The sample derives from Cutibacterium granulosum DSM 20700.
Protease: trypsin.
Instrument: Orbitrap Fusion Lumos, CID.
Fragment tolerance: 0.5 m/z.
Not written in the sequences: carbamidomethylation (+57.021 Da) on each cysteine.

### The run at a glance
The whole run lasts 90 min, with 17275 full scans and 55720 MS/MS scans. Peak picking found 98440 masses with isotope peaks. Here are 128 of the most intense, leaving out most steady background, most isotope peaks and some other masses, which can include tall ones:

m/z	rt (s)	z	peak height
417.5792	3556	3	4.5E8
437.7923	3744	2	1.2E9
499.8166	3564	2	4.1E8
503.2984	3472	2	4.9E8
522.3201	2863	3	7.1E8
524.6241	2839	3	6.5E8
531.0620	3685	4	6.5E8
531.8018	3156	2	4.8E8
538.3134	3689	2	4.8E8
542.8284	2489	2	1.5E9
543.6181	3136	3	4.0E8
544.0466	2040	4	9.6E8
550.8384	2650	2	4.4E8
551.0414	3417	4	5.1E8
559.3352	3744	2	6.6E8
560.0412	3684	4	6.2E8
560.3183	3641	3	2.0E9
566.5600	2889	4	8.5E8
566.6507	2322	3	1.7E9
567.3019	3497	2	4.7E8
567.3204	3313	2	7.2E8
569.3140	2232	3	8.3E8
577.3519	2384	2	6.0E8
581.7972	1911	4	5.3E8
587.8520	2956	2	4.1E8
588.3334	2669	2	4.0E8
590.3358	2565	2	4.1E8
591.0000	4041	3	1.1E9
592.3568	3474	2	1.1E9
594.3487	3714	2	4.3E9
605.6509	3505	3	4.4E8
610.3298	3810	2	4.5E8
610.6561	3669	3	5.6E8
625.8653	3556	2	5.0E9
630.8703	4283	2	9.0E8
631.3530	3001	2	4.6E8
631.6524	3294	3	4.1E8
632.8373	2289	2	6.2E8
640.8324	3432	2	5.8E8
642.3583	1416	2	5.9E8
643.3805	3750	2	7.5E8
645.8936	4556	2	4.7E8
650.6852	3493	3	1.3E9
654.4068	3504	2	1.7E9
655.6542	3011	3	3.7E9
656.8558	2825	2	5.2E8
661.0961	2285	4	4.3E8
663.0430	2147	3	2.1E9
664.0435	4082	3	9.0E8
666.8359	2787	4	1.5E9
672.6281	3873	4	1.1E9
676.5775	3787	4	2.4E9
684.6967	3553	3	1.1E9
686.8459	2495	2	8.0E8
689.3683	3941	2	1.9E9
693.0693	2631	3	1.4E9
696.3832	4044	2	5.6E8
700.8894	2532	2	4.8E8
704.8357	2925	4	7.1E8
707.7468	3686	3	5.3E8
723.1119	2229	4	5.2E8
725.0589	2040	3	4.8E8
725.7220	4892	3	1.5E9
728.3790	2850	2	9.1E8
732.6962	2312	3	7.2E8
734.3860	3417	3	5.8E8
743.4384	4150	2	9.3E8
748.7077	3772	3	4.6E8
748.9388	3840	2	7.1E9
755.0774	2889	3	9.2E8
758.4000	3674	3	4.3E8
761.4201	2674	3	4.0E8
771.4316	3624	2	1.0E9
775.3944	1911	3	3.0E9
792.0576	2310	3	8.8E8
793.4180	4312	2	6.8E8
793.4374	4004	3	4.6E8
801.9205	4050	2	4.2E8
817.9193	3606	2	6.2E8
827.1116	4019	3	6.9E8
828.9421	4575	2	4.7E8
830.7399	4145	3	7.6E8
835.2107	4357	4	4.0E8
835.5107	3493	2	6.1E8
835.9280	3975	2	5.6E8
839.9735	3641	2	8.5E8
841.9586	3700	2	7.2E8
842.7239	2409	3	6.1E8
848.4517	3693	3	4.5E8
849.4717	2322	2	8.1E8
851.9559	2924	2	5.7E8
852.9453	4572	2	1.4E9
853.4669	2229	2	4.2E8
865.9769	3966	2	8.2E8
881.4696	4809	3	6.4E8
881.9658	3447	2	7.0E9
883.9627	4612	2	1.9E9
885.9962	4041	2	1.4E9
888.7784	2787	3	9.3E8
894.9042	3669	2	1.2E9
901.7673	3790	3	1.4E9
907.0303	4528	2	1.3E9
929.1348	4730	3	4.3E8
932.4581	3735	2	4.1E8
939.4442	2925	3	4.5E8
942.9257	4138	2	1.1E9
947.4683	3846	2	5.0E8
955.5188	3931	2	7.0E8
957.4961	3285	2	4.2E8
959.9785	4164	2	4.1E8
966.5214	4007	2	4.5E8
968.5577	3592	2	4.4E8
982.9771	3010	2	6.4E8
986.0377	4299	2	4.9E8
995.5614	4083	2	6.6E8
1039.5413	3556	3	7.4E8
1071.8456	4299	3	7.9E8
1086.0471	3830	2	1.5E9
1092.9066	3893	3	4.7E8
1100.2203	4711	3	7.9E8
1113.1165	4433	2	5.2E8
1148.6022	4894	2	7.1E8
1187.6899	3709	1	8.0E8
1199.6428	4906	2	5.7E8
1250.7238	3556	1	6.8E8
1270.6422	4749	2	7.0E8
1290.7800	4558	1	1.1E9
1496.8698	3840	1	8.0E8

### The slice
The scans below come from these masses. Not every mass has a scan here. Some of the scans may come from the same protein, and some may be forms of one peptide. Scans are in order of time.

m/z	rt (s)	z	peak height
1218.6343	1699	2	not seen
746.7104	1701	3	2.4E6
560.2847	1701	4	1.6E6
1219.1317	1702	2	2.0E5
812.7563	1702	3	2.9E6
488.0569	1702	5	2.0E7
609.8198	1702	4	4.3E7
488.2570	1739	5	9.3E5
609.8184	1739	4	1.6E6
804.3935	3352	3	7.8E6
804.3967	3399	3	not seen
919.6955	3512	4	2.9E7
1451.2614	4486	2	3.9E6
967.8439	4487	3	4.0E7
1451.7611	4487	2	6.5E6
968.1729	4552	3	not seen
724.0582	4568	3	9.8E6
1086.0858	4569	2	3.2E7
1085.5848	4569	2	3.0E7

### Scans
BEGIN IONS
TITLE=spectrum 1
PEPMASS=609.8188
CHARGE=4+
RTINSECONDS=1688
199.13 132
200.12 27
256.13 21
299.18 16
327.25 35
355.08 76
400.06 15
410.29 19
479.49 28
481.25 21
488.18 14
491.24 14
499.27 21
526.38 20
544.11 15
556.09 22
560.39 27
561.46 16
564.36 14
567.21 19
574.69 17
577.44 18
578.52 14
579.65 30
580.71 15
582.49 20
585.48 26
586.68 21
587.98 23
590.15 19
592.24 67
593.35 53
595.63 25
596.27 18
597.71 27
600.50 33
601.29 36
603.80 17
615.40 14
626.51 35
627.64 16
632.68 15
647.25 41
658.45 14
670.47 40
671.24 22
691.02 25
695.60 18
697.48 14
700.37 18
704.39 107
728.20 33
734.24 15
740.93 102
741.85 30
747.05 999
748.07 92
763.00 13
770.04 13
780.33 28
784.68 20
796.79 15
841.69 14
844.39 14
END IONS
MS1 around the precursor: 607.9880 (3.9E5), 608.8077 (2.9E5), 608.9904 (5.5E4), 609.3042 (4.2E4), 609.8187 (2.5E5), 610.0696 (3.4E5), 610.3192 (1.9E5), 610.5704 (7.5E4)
Fragment ions:
  199.13 b2
  256.13 b3
  327.25 b4
  499.27 b6
  691.02 y12²⁺
  704.39 y20³⁺
  740.93 y22-H2O³⁺
  747.05 y22³⁺
Ranked matches:
  VVGATAGSDGKLESITLHTTGHER 99%

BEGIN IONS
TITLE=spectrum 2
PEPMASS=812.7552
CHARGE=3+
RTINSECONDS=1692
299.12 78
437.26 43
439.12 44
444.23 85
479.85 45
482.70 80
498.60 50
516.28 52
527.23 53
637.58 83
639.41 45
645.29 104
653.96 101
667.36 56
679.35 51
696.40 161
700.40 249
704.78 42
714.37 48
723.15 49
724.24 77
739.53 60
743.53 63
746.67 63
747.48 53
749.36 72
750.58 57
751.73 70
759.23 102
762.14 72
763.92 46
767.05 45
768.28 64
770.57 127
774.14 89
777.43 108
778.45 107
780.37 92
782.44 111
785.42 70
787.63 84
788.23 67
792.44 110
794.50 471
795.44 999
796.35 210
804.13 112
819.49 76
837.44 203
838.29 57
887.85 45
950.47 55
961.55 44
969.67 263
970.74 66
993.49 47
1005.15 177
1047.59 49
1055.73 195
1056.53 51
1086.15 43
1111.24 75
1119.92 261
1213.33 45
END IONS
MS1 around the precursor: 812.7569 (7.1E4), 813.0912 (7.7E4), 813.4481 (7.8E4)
Fragment ions:
  700.40 y6
  837.44 y7
  838.29 y7 13C
  950.47 y8
  969.67 y18²⁺
  1005.15 y19²⁺
  1055.73 y20²⁺
  1119.92 y22²⁺
Ranked matches:
  VVGATAGSDGKLESITLHTTGHER 90%

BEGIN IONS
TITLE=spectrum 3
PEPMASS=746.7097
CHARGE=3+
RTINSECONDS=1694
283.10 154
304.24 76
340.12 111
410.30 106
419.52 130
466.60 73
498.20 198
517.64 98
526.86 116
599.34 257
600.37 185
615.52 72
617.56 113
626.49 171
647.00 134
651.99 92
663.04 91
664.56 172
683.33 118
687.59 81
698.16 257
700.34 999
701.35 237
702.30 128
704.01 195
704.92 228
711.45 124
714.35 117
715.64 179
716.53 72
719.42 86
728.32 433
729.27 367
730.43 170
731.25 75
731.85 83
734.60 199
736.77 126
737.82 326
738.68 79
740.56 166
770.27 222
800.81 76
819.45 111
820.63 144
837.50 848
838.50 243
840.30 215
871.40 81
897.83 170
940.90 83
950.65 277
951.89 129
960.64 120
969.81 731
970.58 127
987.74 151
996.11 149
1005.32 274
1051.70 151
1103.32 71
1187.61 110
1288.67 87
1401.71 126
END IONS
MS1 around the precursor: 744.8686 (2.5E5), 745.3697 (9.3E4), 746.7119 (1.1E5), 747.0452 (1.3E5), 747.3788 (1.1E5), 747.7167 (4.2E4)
Relative to scan 2, the neutral mass is about 198.14 Da lighter. The two peak together, so the shorter may have broken off the longer in the ion source. Shared peaks include that scan's y6, y7, y8, y18²⁺ and y19²⁺.
Fragment ions:
  283.10 b4-H2O
  304.24 y2
  340.12 b5-H2O
  419.52 y7²⁺
  498.20 y4
  599.34 y5
  626.49 y11²⁺
  647.00 y18³⁺
  700.34 y6
  770.27 b16²⁺
  819.45 y7-H2O
  820.63 b17²⁺
  837.50 y7
  838.50 y7 13C
  871.40 b18²⁺
  897.83 y16²⁺
  940.90 y17²⁺
  950.65 y8
  969.81 y18²⁺
  1005.32 y19²⁺
  1051.70 y9
  1187.61 b13
  1288.67 b14
  1401.71 b15
Ranked matches:
  GATAGSDGKLESITLHTTGHER 99%

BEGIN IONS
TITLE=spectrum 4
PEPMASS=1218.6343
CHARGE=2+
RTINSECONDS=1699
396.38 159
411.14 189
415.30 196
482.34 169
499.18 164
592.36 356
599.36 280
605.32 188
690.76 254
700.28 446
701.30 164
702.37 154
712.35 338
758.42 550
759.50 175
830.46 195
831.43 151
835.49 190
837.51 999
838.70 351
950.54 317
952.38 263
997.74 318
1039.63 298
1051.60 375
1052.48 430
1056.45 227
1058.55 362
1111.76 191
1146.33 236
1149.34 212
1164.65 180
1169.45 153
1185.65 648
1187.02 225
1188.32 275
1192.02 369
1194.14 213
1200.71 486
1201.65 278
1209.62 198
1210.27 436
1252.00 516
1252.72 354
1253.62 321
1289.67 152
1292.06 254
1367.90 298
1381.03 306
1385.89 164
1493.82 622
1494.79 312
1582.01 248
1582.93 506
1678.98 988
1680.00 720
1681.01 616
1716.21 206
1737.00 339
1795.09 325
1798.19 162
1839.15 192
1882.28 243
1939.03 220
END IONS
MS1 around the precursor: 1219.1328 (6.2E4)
Same neutral mass as scan 2, in a different charge state and at about the same time. The peaks in common include that scan's y6, y7 and y8.
Fragment ions:
  482.34 b6-NH3
  599.36 y5
  700.28 y6
  701.30 y6 13C
  758.42 b9
  759.50 b9 13C
  837.51 y7
  838.70 y7 13C
  950.54 y8
  1039.63 b12-NH3
  1051.60 y9
  1164.65 y10
  1169.45 y23²⁺
  1185.65 b13
  1209.62 parent-H2O²⁺
  1385.89 b15
  1493.82 y13
  1494.79 y13 13C
  1582.01 b17-H2O
  1582.93 b17-NH3
  1678.98 y15
  1680.00 y15 13C
  1737.00 b18
  1939.03 b20
Ranked matches:
  VVGATAGSDGKLESITLHTTGHER 99%

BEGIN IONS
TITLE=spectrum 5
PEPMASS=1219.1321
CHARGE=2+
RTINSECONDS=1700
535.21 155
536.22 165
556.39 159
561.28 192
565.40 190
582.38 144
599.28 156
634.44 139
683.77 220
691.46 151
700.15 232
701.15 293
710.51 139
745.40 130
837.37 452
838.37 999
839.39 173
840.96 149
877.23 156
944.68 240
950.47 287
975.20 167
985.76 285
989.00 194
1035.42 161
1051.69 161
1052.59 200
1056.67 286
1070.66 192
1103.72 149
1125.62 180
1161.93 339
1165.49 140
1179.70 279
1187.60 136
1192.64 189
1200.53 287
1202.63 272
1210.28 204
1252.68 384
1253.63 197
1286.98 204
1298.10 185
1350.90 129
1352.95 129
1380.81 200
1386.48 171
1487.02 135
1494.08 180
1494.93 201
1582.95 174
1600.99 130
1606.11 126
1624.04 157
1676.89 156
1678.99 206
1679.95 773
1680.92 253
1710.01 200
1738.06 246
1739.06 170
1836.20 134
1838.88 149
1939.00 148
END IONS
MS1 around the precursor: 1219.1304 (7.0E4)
Fragment ions:
  556.39 b7
  582.38 y5-NH3
  599.28 y5
  700.15 y6
  837.37 y7
  950.47 y8
  1051.69 y9
  1056.67 b12
  1380.81 y12
  1582.95 b17-NH3
  1678.99 y15
  1939.00 b20
Ranked matches:
  VVGATAGSDGKLESITLHTTGHER picked at isotope +1 90%

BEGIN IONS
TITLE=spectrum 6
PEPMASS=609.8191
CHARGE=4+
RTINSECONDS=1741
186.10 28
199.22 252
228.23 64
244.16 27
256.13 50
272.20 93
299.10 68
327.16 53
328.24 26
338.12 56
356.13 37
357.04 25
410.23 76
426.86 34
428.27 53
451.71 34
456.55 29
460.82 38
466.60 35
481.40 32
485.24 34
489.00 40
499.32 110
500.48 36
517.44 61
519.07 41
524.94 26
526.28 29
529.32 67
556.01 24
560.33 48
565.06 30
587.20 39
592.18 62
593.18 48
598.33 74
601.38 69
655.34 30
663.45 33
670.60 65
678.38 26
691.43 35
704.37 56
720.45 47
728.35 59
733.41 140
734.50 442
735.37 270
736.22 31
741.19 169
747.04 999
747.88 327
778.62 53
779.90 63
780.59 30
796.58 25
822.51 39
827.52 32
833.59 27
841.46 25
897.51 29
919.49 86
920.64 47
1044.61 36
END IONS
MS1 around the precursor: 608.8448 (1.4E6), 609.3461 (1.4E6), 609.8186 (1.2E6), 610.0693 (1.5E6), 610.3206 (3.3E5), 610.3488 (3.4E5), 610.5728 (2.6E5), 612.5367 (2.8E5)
Same precursor as scan 1. Recurring here: scan 1's b2, b3, b4, b6 and y22³⁺.
Fragment ions:
  199.22 b2
  228.23 a3
  256.13 b3
  327.16 b4
  428.27 b5
  499.32 b6
  500.48 b6 13C
  747.04 y22³⁺
  897.51 y16²⁺
  919.49 b19²⁺
Ranked matches:
  VVGATAGSDGKLESITLHTTGHER 99%

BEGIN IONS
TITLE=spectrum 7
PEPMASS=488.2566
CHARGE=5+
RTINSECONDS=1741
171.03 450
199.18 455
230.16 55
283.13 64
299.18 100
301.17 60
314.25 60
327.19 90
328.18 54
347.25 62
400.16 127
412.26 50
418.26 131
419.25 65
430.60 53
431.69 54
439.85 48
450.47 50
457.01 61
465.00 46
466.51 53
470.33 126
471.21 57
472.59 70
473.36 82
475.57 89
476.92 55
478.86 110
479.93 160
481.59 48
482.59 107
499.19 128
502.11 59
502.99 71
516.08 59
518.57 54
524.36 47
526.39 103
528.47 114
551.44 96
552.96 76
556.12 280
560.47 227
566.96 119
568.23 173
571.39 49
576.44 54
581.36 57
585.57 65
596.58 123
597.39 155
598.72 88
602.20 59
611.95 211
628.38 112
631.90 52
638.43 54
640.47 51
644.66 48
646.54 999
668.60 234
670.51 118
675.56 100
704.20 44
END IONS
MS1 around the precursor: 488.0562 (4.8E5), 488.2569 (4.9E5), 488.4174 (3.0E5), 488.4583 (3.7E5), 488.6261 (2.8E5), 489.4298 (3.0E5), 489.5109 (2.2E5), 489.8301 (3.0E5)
Fragment ions:
  171.03 a2
  199.18 b2
  299.18 a4
  327.19 b4
  400.16 a5
  499.19 b6
  526.39 y9²⁺
  556.12 b7
  560.47 y15³⁺
  598.72 y16³⁺
  646.54 y18³⁺
  670.51 y19³⁺
Ranked matches:
  VVGATAGSDGKLESITLHTTGHER picked at isotope +1 99%

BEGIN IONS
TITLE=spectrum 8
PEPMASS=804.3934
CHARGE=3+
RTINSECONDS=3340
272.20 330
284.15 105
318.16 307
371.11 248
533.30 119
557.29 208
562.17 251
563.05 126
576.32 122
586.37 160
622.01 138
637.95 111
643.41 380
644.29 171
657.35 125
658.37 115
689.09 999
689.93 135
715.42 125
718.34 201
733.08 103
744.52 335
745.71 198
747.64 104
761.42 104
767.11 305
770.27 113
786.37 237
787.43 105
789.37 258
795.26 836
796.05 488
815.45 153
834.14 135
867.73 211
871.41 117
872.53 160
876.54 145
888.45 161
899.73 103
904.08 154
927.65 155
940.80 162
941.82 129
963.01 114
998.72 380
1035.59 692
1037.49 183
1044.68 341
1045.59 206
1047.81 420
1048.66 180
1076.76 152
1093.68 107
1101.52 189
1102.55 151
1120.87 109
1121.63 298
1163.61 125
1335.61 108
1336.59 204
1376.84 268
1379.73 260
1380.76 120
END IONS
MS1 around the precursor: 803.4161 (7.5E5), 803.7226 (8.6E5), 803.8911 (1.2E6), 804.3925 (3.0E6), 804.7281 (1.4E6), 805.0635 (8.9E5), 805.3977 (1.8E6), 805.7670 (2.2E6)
Fragment ions:
  318.16 b3
  586.37 y5
  643.41 y6
  644.29 y6 13C
  689.09 y13²⁺
  744.52 y7
  745.71 y7 13C
  767.11 y14²⁺
  815.45 y8
  940.80 y17²⁺
  1035.59 b9
  1047.81 y19²⁺
  1093.68 y10
  1376.84 y13
Ranked matches:
  AVM[Oxidation]VDFEARPGEYDATGLNLAR 90%

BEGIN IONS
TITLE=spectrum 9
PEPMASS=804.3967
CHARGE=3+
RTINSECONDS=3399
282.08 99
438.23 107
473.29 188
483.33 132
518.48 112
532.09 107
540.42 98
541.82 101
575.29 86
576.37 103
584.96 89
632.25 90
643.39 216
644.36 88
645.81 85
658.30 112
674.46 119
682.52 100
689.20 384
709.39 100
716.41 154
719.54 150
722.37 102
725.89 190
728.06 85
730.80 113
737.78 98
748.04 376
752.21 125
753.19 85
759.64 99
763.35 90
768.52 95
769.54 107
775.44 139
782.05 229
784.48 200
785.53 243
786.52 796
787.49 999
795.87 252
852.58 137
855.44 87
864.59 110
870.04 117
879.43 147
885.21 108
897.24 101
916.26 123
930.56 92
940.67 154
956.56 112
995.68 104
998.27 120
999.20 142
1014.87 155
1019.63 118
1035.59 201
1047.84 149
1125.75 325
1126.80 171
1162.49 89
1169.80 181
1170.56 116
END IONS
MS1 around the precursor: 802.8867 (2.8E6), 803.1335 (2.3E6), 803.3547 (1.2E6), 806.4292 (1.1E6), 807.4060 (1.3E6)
Same precursor as scan 8. The peaks in common include scan 8's b9, y6, y13²⁺, y17²⁺ and y19²⁺.
Fragment ions:
  473.29 y4
  518.48 b9²⁺
  532.09 b5
  643.39 y6
  644.36 y6 13C
  689.20 y13²⁺
  748.04 y20³⁺
  879.43 b8
  885.21 b16²⁺
  930.56 y9
  940.67 y17²⁺
  998.27 y18²⁺
  1035.59 b9
  1047.84 y19²⁺
Ranked matches:
  AVM[Oxidation]VDFEARPGEYDATGLNLAR 90%

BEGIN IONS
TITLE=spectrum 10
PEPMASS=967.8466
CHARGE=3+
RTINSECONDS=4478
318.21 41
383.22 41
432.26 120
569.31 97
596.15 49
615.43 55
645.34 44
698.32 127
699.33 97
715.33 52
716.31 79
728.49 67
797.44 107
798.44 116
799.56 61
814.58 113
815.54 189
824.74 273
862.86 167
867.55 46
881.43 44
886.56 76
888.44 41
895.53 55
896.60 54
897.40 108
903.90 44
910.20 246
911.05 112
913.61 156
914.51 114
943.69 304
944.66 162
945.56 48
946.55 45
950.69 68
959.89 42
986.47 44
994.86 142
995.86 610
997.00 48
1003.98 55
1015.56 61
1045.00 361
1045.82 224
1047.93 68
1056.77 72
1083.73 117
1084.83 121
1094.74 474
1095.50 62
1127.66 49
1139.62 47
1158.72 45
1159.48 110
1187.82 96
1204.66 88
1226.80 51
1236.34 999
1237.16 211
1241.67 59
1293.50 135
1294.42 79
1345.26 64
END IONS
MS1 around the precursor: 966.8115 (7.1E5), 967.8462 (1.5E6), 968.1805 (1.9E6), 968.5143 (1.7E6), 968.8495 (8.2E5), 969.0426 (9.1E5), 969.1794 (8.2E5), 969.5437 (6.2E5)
Fragment ions:
  318.21 b3
  432.26 y4 or b4
  698.32 b7-NH3
  715.33 b7
  797.44 b8-NH3
  814.58 b8
  815.54 b17-H2O²⁺
  824.74 b17²⁺
  888.44 y8
  910.20 y17²⁺
  913.61 b9
  914.51 b9 13C
  1045.00 y20²⁺
  1083.73 b11
  1139.62 y10
  1158.72 y22²⁺
Ranked matches:
  AFVNPGEVVGLPAILGIDNHDEVLADAR 90%

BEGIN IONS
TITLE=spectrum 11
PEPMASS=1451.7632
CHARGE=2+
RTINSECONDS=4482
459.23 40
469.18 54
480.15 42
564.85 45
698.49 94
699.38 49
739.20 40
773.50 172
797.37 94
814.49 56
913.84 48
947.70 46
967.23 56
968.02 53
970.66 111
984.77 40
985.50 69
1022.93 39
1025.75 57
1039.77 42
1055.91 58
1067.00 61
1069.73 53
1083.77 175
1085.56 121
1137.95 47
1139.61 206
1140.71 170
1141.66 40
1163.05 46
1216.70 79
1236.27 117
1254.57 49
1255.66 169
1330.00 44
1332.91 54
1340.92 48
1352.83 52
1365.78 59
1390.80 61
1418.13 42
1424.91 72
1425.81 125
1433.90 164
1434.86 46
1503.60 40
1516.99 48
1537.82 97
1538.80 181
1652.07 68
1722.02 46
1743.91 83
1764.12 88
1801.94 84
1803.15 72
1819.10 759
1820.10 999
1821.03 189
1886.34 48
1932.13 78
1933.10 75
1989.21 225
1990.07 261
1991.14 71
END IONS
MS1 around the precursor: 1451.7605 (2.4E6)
Fragment ions:
  698.49 b7-NH3
  699.38 b7-NH3 13C
  773.50 y7
  797.37 b8-NH3
  814.49 b8
  967.23 y18²⁺
  970.66 b10
  1025.75 y9
  1083.77 b11
  1236.27 y24²⁺ or b24²⁺
  1255.66 y11
  1425.81 y13
  1516.99 b16-H2O
  1538.80 y14
  1652.07 y15
  1801.94 y17-H2O
  1820.10 y17
  1821.03 y17 13C
Ranked matches:
  AFVNPGEVVGLPAILGIDN[Deamidated]HDEVLADAR 65%
  AFVNPGEVVGLPAILGIDNHDEVLADAR picked at isotope +1 25%

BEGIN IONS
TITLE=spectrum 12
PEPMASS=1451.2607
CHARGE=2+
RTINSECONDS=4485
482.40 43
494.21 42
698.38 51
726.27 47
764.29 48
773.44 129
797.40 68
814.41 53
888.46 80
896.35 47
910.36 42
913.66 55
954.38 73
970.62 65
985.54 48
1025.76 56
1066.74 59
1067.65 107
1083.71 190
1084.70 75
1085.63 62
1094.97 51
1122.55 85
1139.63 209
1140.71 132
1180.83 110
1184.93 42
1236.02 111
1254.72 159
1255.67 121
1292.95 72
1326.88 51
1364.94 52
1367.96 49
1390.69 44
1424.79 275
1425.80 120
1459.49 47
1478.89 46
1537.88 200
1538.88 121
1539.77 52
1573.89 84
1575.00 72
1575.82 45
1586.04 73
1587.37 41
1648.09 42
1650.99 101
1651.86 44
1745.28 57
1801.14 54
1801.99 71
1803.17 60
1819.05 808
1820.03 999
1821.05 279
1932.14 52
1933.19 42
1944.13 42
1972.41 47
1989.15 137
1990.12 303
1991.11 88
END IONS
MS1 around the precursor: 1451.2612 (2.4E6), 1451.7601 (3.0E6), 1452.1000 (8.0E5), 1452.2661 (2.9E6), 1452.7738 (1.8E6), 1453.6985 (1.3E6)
Same neutral mass as scan 10, at another charge and at about the same time. Recurring here: that scan's b8, b9, b11, y8 and y10.
Fragment ions:
  698.38 b7-NH3
  773.44 y7
  797.40 b8-NH3
  814.41 b8
  888.46 y8
  913.66 b9
  970.62 b10
  1025.76 y9
  1066.74 b11-NH3
  1083.71 b11
  1084.70 b11 13C
  1122.55 y10-NH3
  1139.63 y10
  1140.71 y10 13C
  1180.83 b12
  1236.02 y24²⁺ or b24²⁺
  1254.72 y11
  1255.67 y11 13C
  1292.95 y25²⁺
  1364.94 b14
  1424.79 y13
  1425.80 y13 13C
  1537.88 y14
  1538.88 y14 13C
  1648.09 b17
  1650.99 y15
  1651.86 y15 13C
  1801.14 y17-H2O
  1801.99 y17-NH3
  1803.17 y17-NH3 13C
  1819.05 y17
  1820.03 y17 13C
  1932.14 y18
  1933.19 y18 13C
  1989.15 y19
Ranked matches:
  AFVNPGEVVGLPAILGIDNHDEVLADAR 99%

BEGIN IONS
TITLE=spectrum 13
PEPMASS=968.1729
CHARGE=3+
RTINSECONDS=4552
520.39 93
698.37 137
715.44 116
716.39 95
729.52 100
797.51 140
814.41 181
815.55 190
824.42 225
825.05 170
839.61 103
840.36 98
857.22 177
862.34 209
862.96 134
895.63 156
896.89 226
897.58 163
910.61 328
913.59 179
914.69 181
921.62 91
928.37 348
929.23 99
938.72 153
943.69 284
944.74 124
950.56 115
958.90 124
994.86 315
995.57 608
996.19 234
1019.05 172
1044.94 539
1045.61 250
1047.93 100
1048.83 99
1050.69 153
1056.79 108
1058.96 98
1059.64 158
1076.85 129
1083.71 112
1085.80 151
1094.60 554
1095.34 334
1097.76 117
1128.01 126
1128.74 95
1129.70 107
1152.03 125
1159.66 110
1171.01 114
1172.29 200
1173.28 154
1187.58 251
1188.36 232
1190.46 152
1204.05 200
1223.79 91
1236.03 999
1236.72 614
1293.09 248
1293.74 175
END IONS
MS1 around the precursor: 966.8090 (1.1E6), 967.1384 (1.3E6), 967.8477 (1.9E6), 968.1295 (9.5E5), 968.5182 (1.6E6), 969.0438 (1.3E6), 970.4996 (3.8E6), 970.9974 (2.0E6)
Fragment ions:
  715.44 b7
  814.41 b8
  824.42 b17²⁺ or y24³⁺
  910.61 y17²⁺
  913.59 b9
  995.57 y19²⁺
  1044.94 y20²⁺
  1083.71 b11
  1094.60 y21²⁺
  1187.58 y23²⁺
  1236.03 y24²⁺ or b24²⁺
  1293.09 y25²⁺
Ranked matches:
  AFVNPGEVVGLPAILGIDN[Deamidated]HDEVLADAR 40%
  something else 60%

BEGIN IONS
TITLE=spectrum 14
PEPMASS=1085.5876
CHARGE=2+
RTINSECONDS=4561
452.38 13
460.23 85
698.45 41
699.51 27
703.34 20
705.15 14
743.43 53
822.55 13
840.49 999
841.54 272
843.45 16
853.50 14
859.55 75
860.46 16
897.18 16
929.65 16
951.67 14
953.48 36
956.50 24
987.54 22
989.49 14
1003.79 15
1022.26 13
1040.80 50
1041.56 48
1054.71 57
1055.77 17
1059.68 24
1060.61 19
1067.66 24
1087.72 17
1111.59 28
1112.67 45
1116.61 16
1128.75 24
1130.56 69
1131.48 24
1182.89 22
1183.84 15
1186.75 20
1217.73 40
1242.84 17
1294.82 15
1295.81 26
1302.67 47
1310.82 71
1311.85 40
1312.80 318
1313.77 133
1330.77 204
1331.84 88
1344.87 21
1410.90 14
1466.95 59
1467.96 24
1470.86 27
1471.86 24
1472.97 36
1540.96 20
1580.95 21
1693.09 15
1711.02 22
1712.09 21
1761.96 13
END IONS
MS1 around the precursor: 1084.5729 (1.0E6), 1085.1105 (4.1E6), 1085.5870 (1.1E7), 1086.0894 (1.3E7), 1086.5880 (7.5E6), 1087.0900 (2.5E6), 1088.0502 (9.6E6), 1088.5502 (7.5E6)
Fragment ions:
  460.23 y4
  743.43 y7
  840.49 y8
  841.54 y8 13C
  953.48 y9
  1059.68 b10
  1060.61 b10 13C
  1111.59 y11
  1112.67 b11-H2O
  1130.56 b11
  1131.48 b11 13C
  1217.73 b12
  1302.67 a13
  1312.80 b13-H2O
  1313.77 b13-H2O 13C
  1330.77 b13
  1331.84 b13 13C
  1711.02 b17
  1712.09 b17 13C
Ranked matches:
  AILGTDVFEIASLPPSVPGMR 90%

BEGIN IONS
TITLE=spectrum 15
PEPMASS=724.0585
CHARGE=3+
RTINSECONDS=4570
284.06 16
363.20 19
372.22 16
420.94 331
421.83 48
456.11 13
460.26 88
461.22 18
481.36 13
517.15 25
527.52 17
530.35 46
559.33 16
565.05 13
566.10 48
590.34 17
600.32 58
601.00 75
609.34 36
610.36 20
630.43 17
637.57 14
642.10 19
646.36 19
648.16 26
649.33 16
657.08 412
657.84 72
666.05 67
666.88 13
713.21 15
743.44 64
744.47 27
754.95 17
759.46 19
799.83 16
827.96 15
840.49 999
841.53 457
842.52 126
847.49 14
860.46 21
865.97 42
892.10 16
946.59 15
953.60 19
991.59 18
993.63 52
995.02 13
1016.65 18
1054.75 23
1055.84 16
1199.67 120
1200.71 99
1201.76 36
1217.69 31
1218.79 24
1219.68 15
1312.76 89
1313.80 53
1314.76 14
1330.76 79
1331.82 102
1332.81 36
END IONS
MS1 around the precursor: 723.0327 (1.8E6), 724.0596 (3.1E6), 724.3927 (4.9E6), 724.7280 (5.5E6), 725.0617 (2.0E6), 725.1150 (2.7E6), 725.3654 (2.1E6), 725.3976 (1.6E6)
The same neutral mass as scan 14, at another charge and at about the same time. The peaks in common include scan 14's b12, b13, y4, y7 and y8.
Fragment ions:
  420.94 y8²⁺
  460.26 y4
  461.22 y4 13C
  530.35 b10²⁺
  566.10 b11²⁺
  600.32 b12-H2O²⁺
  609.34 b12²⁺
  657.08 b13-H2O²⁺
  666.05 b13²⁺
  743.44 y7
  744.47 y7 13C
  840.49 y8
  841.53 y8 13C
  993.63 y19²⁺
  1199.67 b12-H2O
  1200.71 b12-H2O 13C
  1217.69 b12
  1218.79 b12 13C
  1312.76 b13-H2O
  1313.80 b13-H2O 13C
  1330.76 b13
Ranked matches:
  AILGTDVFEIASLPPSVPGMR 99%

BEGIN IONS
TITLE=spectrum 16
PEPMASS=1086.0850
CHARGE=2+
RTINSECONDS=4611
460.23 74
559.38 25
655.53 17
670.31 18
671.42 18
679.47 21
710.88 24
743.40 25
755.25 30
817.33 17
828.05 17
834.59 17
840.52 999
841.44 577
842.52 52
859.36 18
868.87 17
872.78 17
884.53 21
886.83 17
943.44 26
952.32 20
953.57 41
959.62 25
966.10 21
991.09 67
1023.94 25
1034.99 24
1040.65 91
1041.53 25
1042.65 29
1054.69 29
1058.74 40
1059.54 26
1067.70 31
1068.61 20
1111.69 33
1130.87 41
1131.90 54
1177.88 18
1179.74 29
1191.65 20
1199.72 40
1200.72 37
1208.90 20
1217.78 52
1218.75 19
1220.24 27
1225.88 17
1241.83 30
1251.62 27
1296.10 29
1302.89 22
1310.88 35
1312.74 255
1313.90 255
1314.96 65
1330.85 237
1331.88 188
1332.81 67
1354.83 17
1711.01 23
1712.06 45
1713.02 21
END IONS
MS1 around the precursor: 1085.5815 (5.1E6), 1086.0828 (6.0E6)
Fragment ions:
  460.23 y4
  559.38 y5
  743.40 y7
  840.52 y8
  841.44 y8 13C
  953.57 y9
  1040.65 y10
  1041.53 y10 13C
  1042.65 b10-NH3
  1111.69 y11
  1199.72 b12-H2O
  1217.78 b12
  1218.75 b12 13C
  1302.89 a13
  1312.74 b13-H2O
  1313.90 b13-H2O 13C
  1330.85 b13
  1331.88 b13 13C
  1711.01 b17
Ranked matches:
  AILGTDVFEIASLPPSVPGMR picked at isotope +1 90%

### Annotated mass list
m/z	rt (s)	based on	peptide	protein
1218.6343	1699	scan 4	VVGATAGSDGKLESITLHTTGHER	Glycerol-3-phosphate dehydrogenase (A0A9X5LUL8)
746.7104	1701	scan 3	GATAGSDGKLESITLHTTGHER	Glycerol-3-phosphate dehydrogenase (A0A9X5LUL8)
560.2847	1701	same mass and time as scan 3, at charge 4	GATAGSDGKLESITLHTTGHER	Glycerol-3-phosphate dehydrogenase (A0A9X5LUL8)
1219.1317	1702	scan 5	VVGATAGSDGKLESITLHTTGHER picked at isotope +1	Glycerol-3-phosphate dehydrogenase (A0A9X5LUL8)
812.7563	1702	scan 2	VVGATAGSDGKLESITLHTTGHER	Glycerol-3-phosphate dehydrogenase (A0A9X5LUL8)
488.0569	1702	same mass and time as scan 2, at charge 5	VVGATAGSDGKLESITLHTTGHER	Glycerol-3-phosphate dehydrogenase (A0A9X5LUL8)
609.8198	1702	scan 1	VVGATAGSDGKLESITLHTTGHER	Glycerol-3-phosphate dehydrogenase (A0A9X5LUL8)
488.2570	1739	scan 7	VVGATAGSDGKLESITLHTTGHER picked at isotope +1	Glycerol-3-phosphate dehydrogenase (A0A9X5LUL8)
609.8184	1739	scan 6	VVGATAGSDGKLESITLHTTGHER	Glycerol-3-phosphate dehydrogenase (A0A9X5LUL8)
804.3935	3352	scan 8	AVM[Oxidation]VDFEARPGEYDATGLNLAR	Glycerol-3-phosphate dehydrogenase (A0A9X5LUL8)
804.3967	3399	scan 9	AVM[Oxidation]VDFEARPGEYDATGLNLAR	Glycerol-3-phosphate dehydrogenase (A0A9X5LUL8)
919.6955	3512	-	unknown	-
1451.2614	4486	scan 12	AFVNPGEVVGLPAILGIDNHDEVLADAR	Glycerol-3-phosphate dehydrogenase (A0A9X5LUL8)
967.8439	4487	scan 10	AFVNPGEVVGLPAILGIDNHDEVLADAR	Glycerol-3-phosphate dehydrogenase (A0A9X5LUL8)
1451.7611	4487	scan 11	AFVNPGEVVGLPAILGIDN[Deamidated]HDEVLADAR (uncertain)	Glycerol-3-phosphate dehydrogenase (A0A9X5LUL8)
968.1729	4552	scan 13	AFVNPGEVVGLPAILGIDN[Deamidated]HDEVLADAR (only a guess)	Glycerol-3-phosphate dehydrogenase (A0A9X5LUL8), if the peptide is right
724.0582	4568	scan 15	AILGTDVFEIASLPPSVPGMR	Glycerol-3-phosphate dehydrogenase (A0A9X5LUL8)
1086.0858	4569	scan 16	AILGTDVFEIASLPPSVPGMR picked at isotope +1	Glycerol-3-phosphate dehydrogenase (A0A9X5LUL8)
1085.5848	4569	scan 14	AILGTDVFEIASLPPSVPGMR	Glycerol-3-phosphate dehydrogenase (A0A9X5LUL8)

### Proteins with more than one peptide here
- Scans 1, 2, 3, 4, 5, 6, 7, 8, 9, 10, 11, 12, 14, 15 and 16: 5 peptides of Glycerol-3-phosphate dehydrogenase (L860_07085, A0A9X5LUL8). These scans cover residues 186-207, 224-272 and 294-317 of its 445 residues. Scan 13 may belong here too.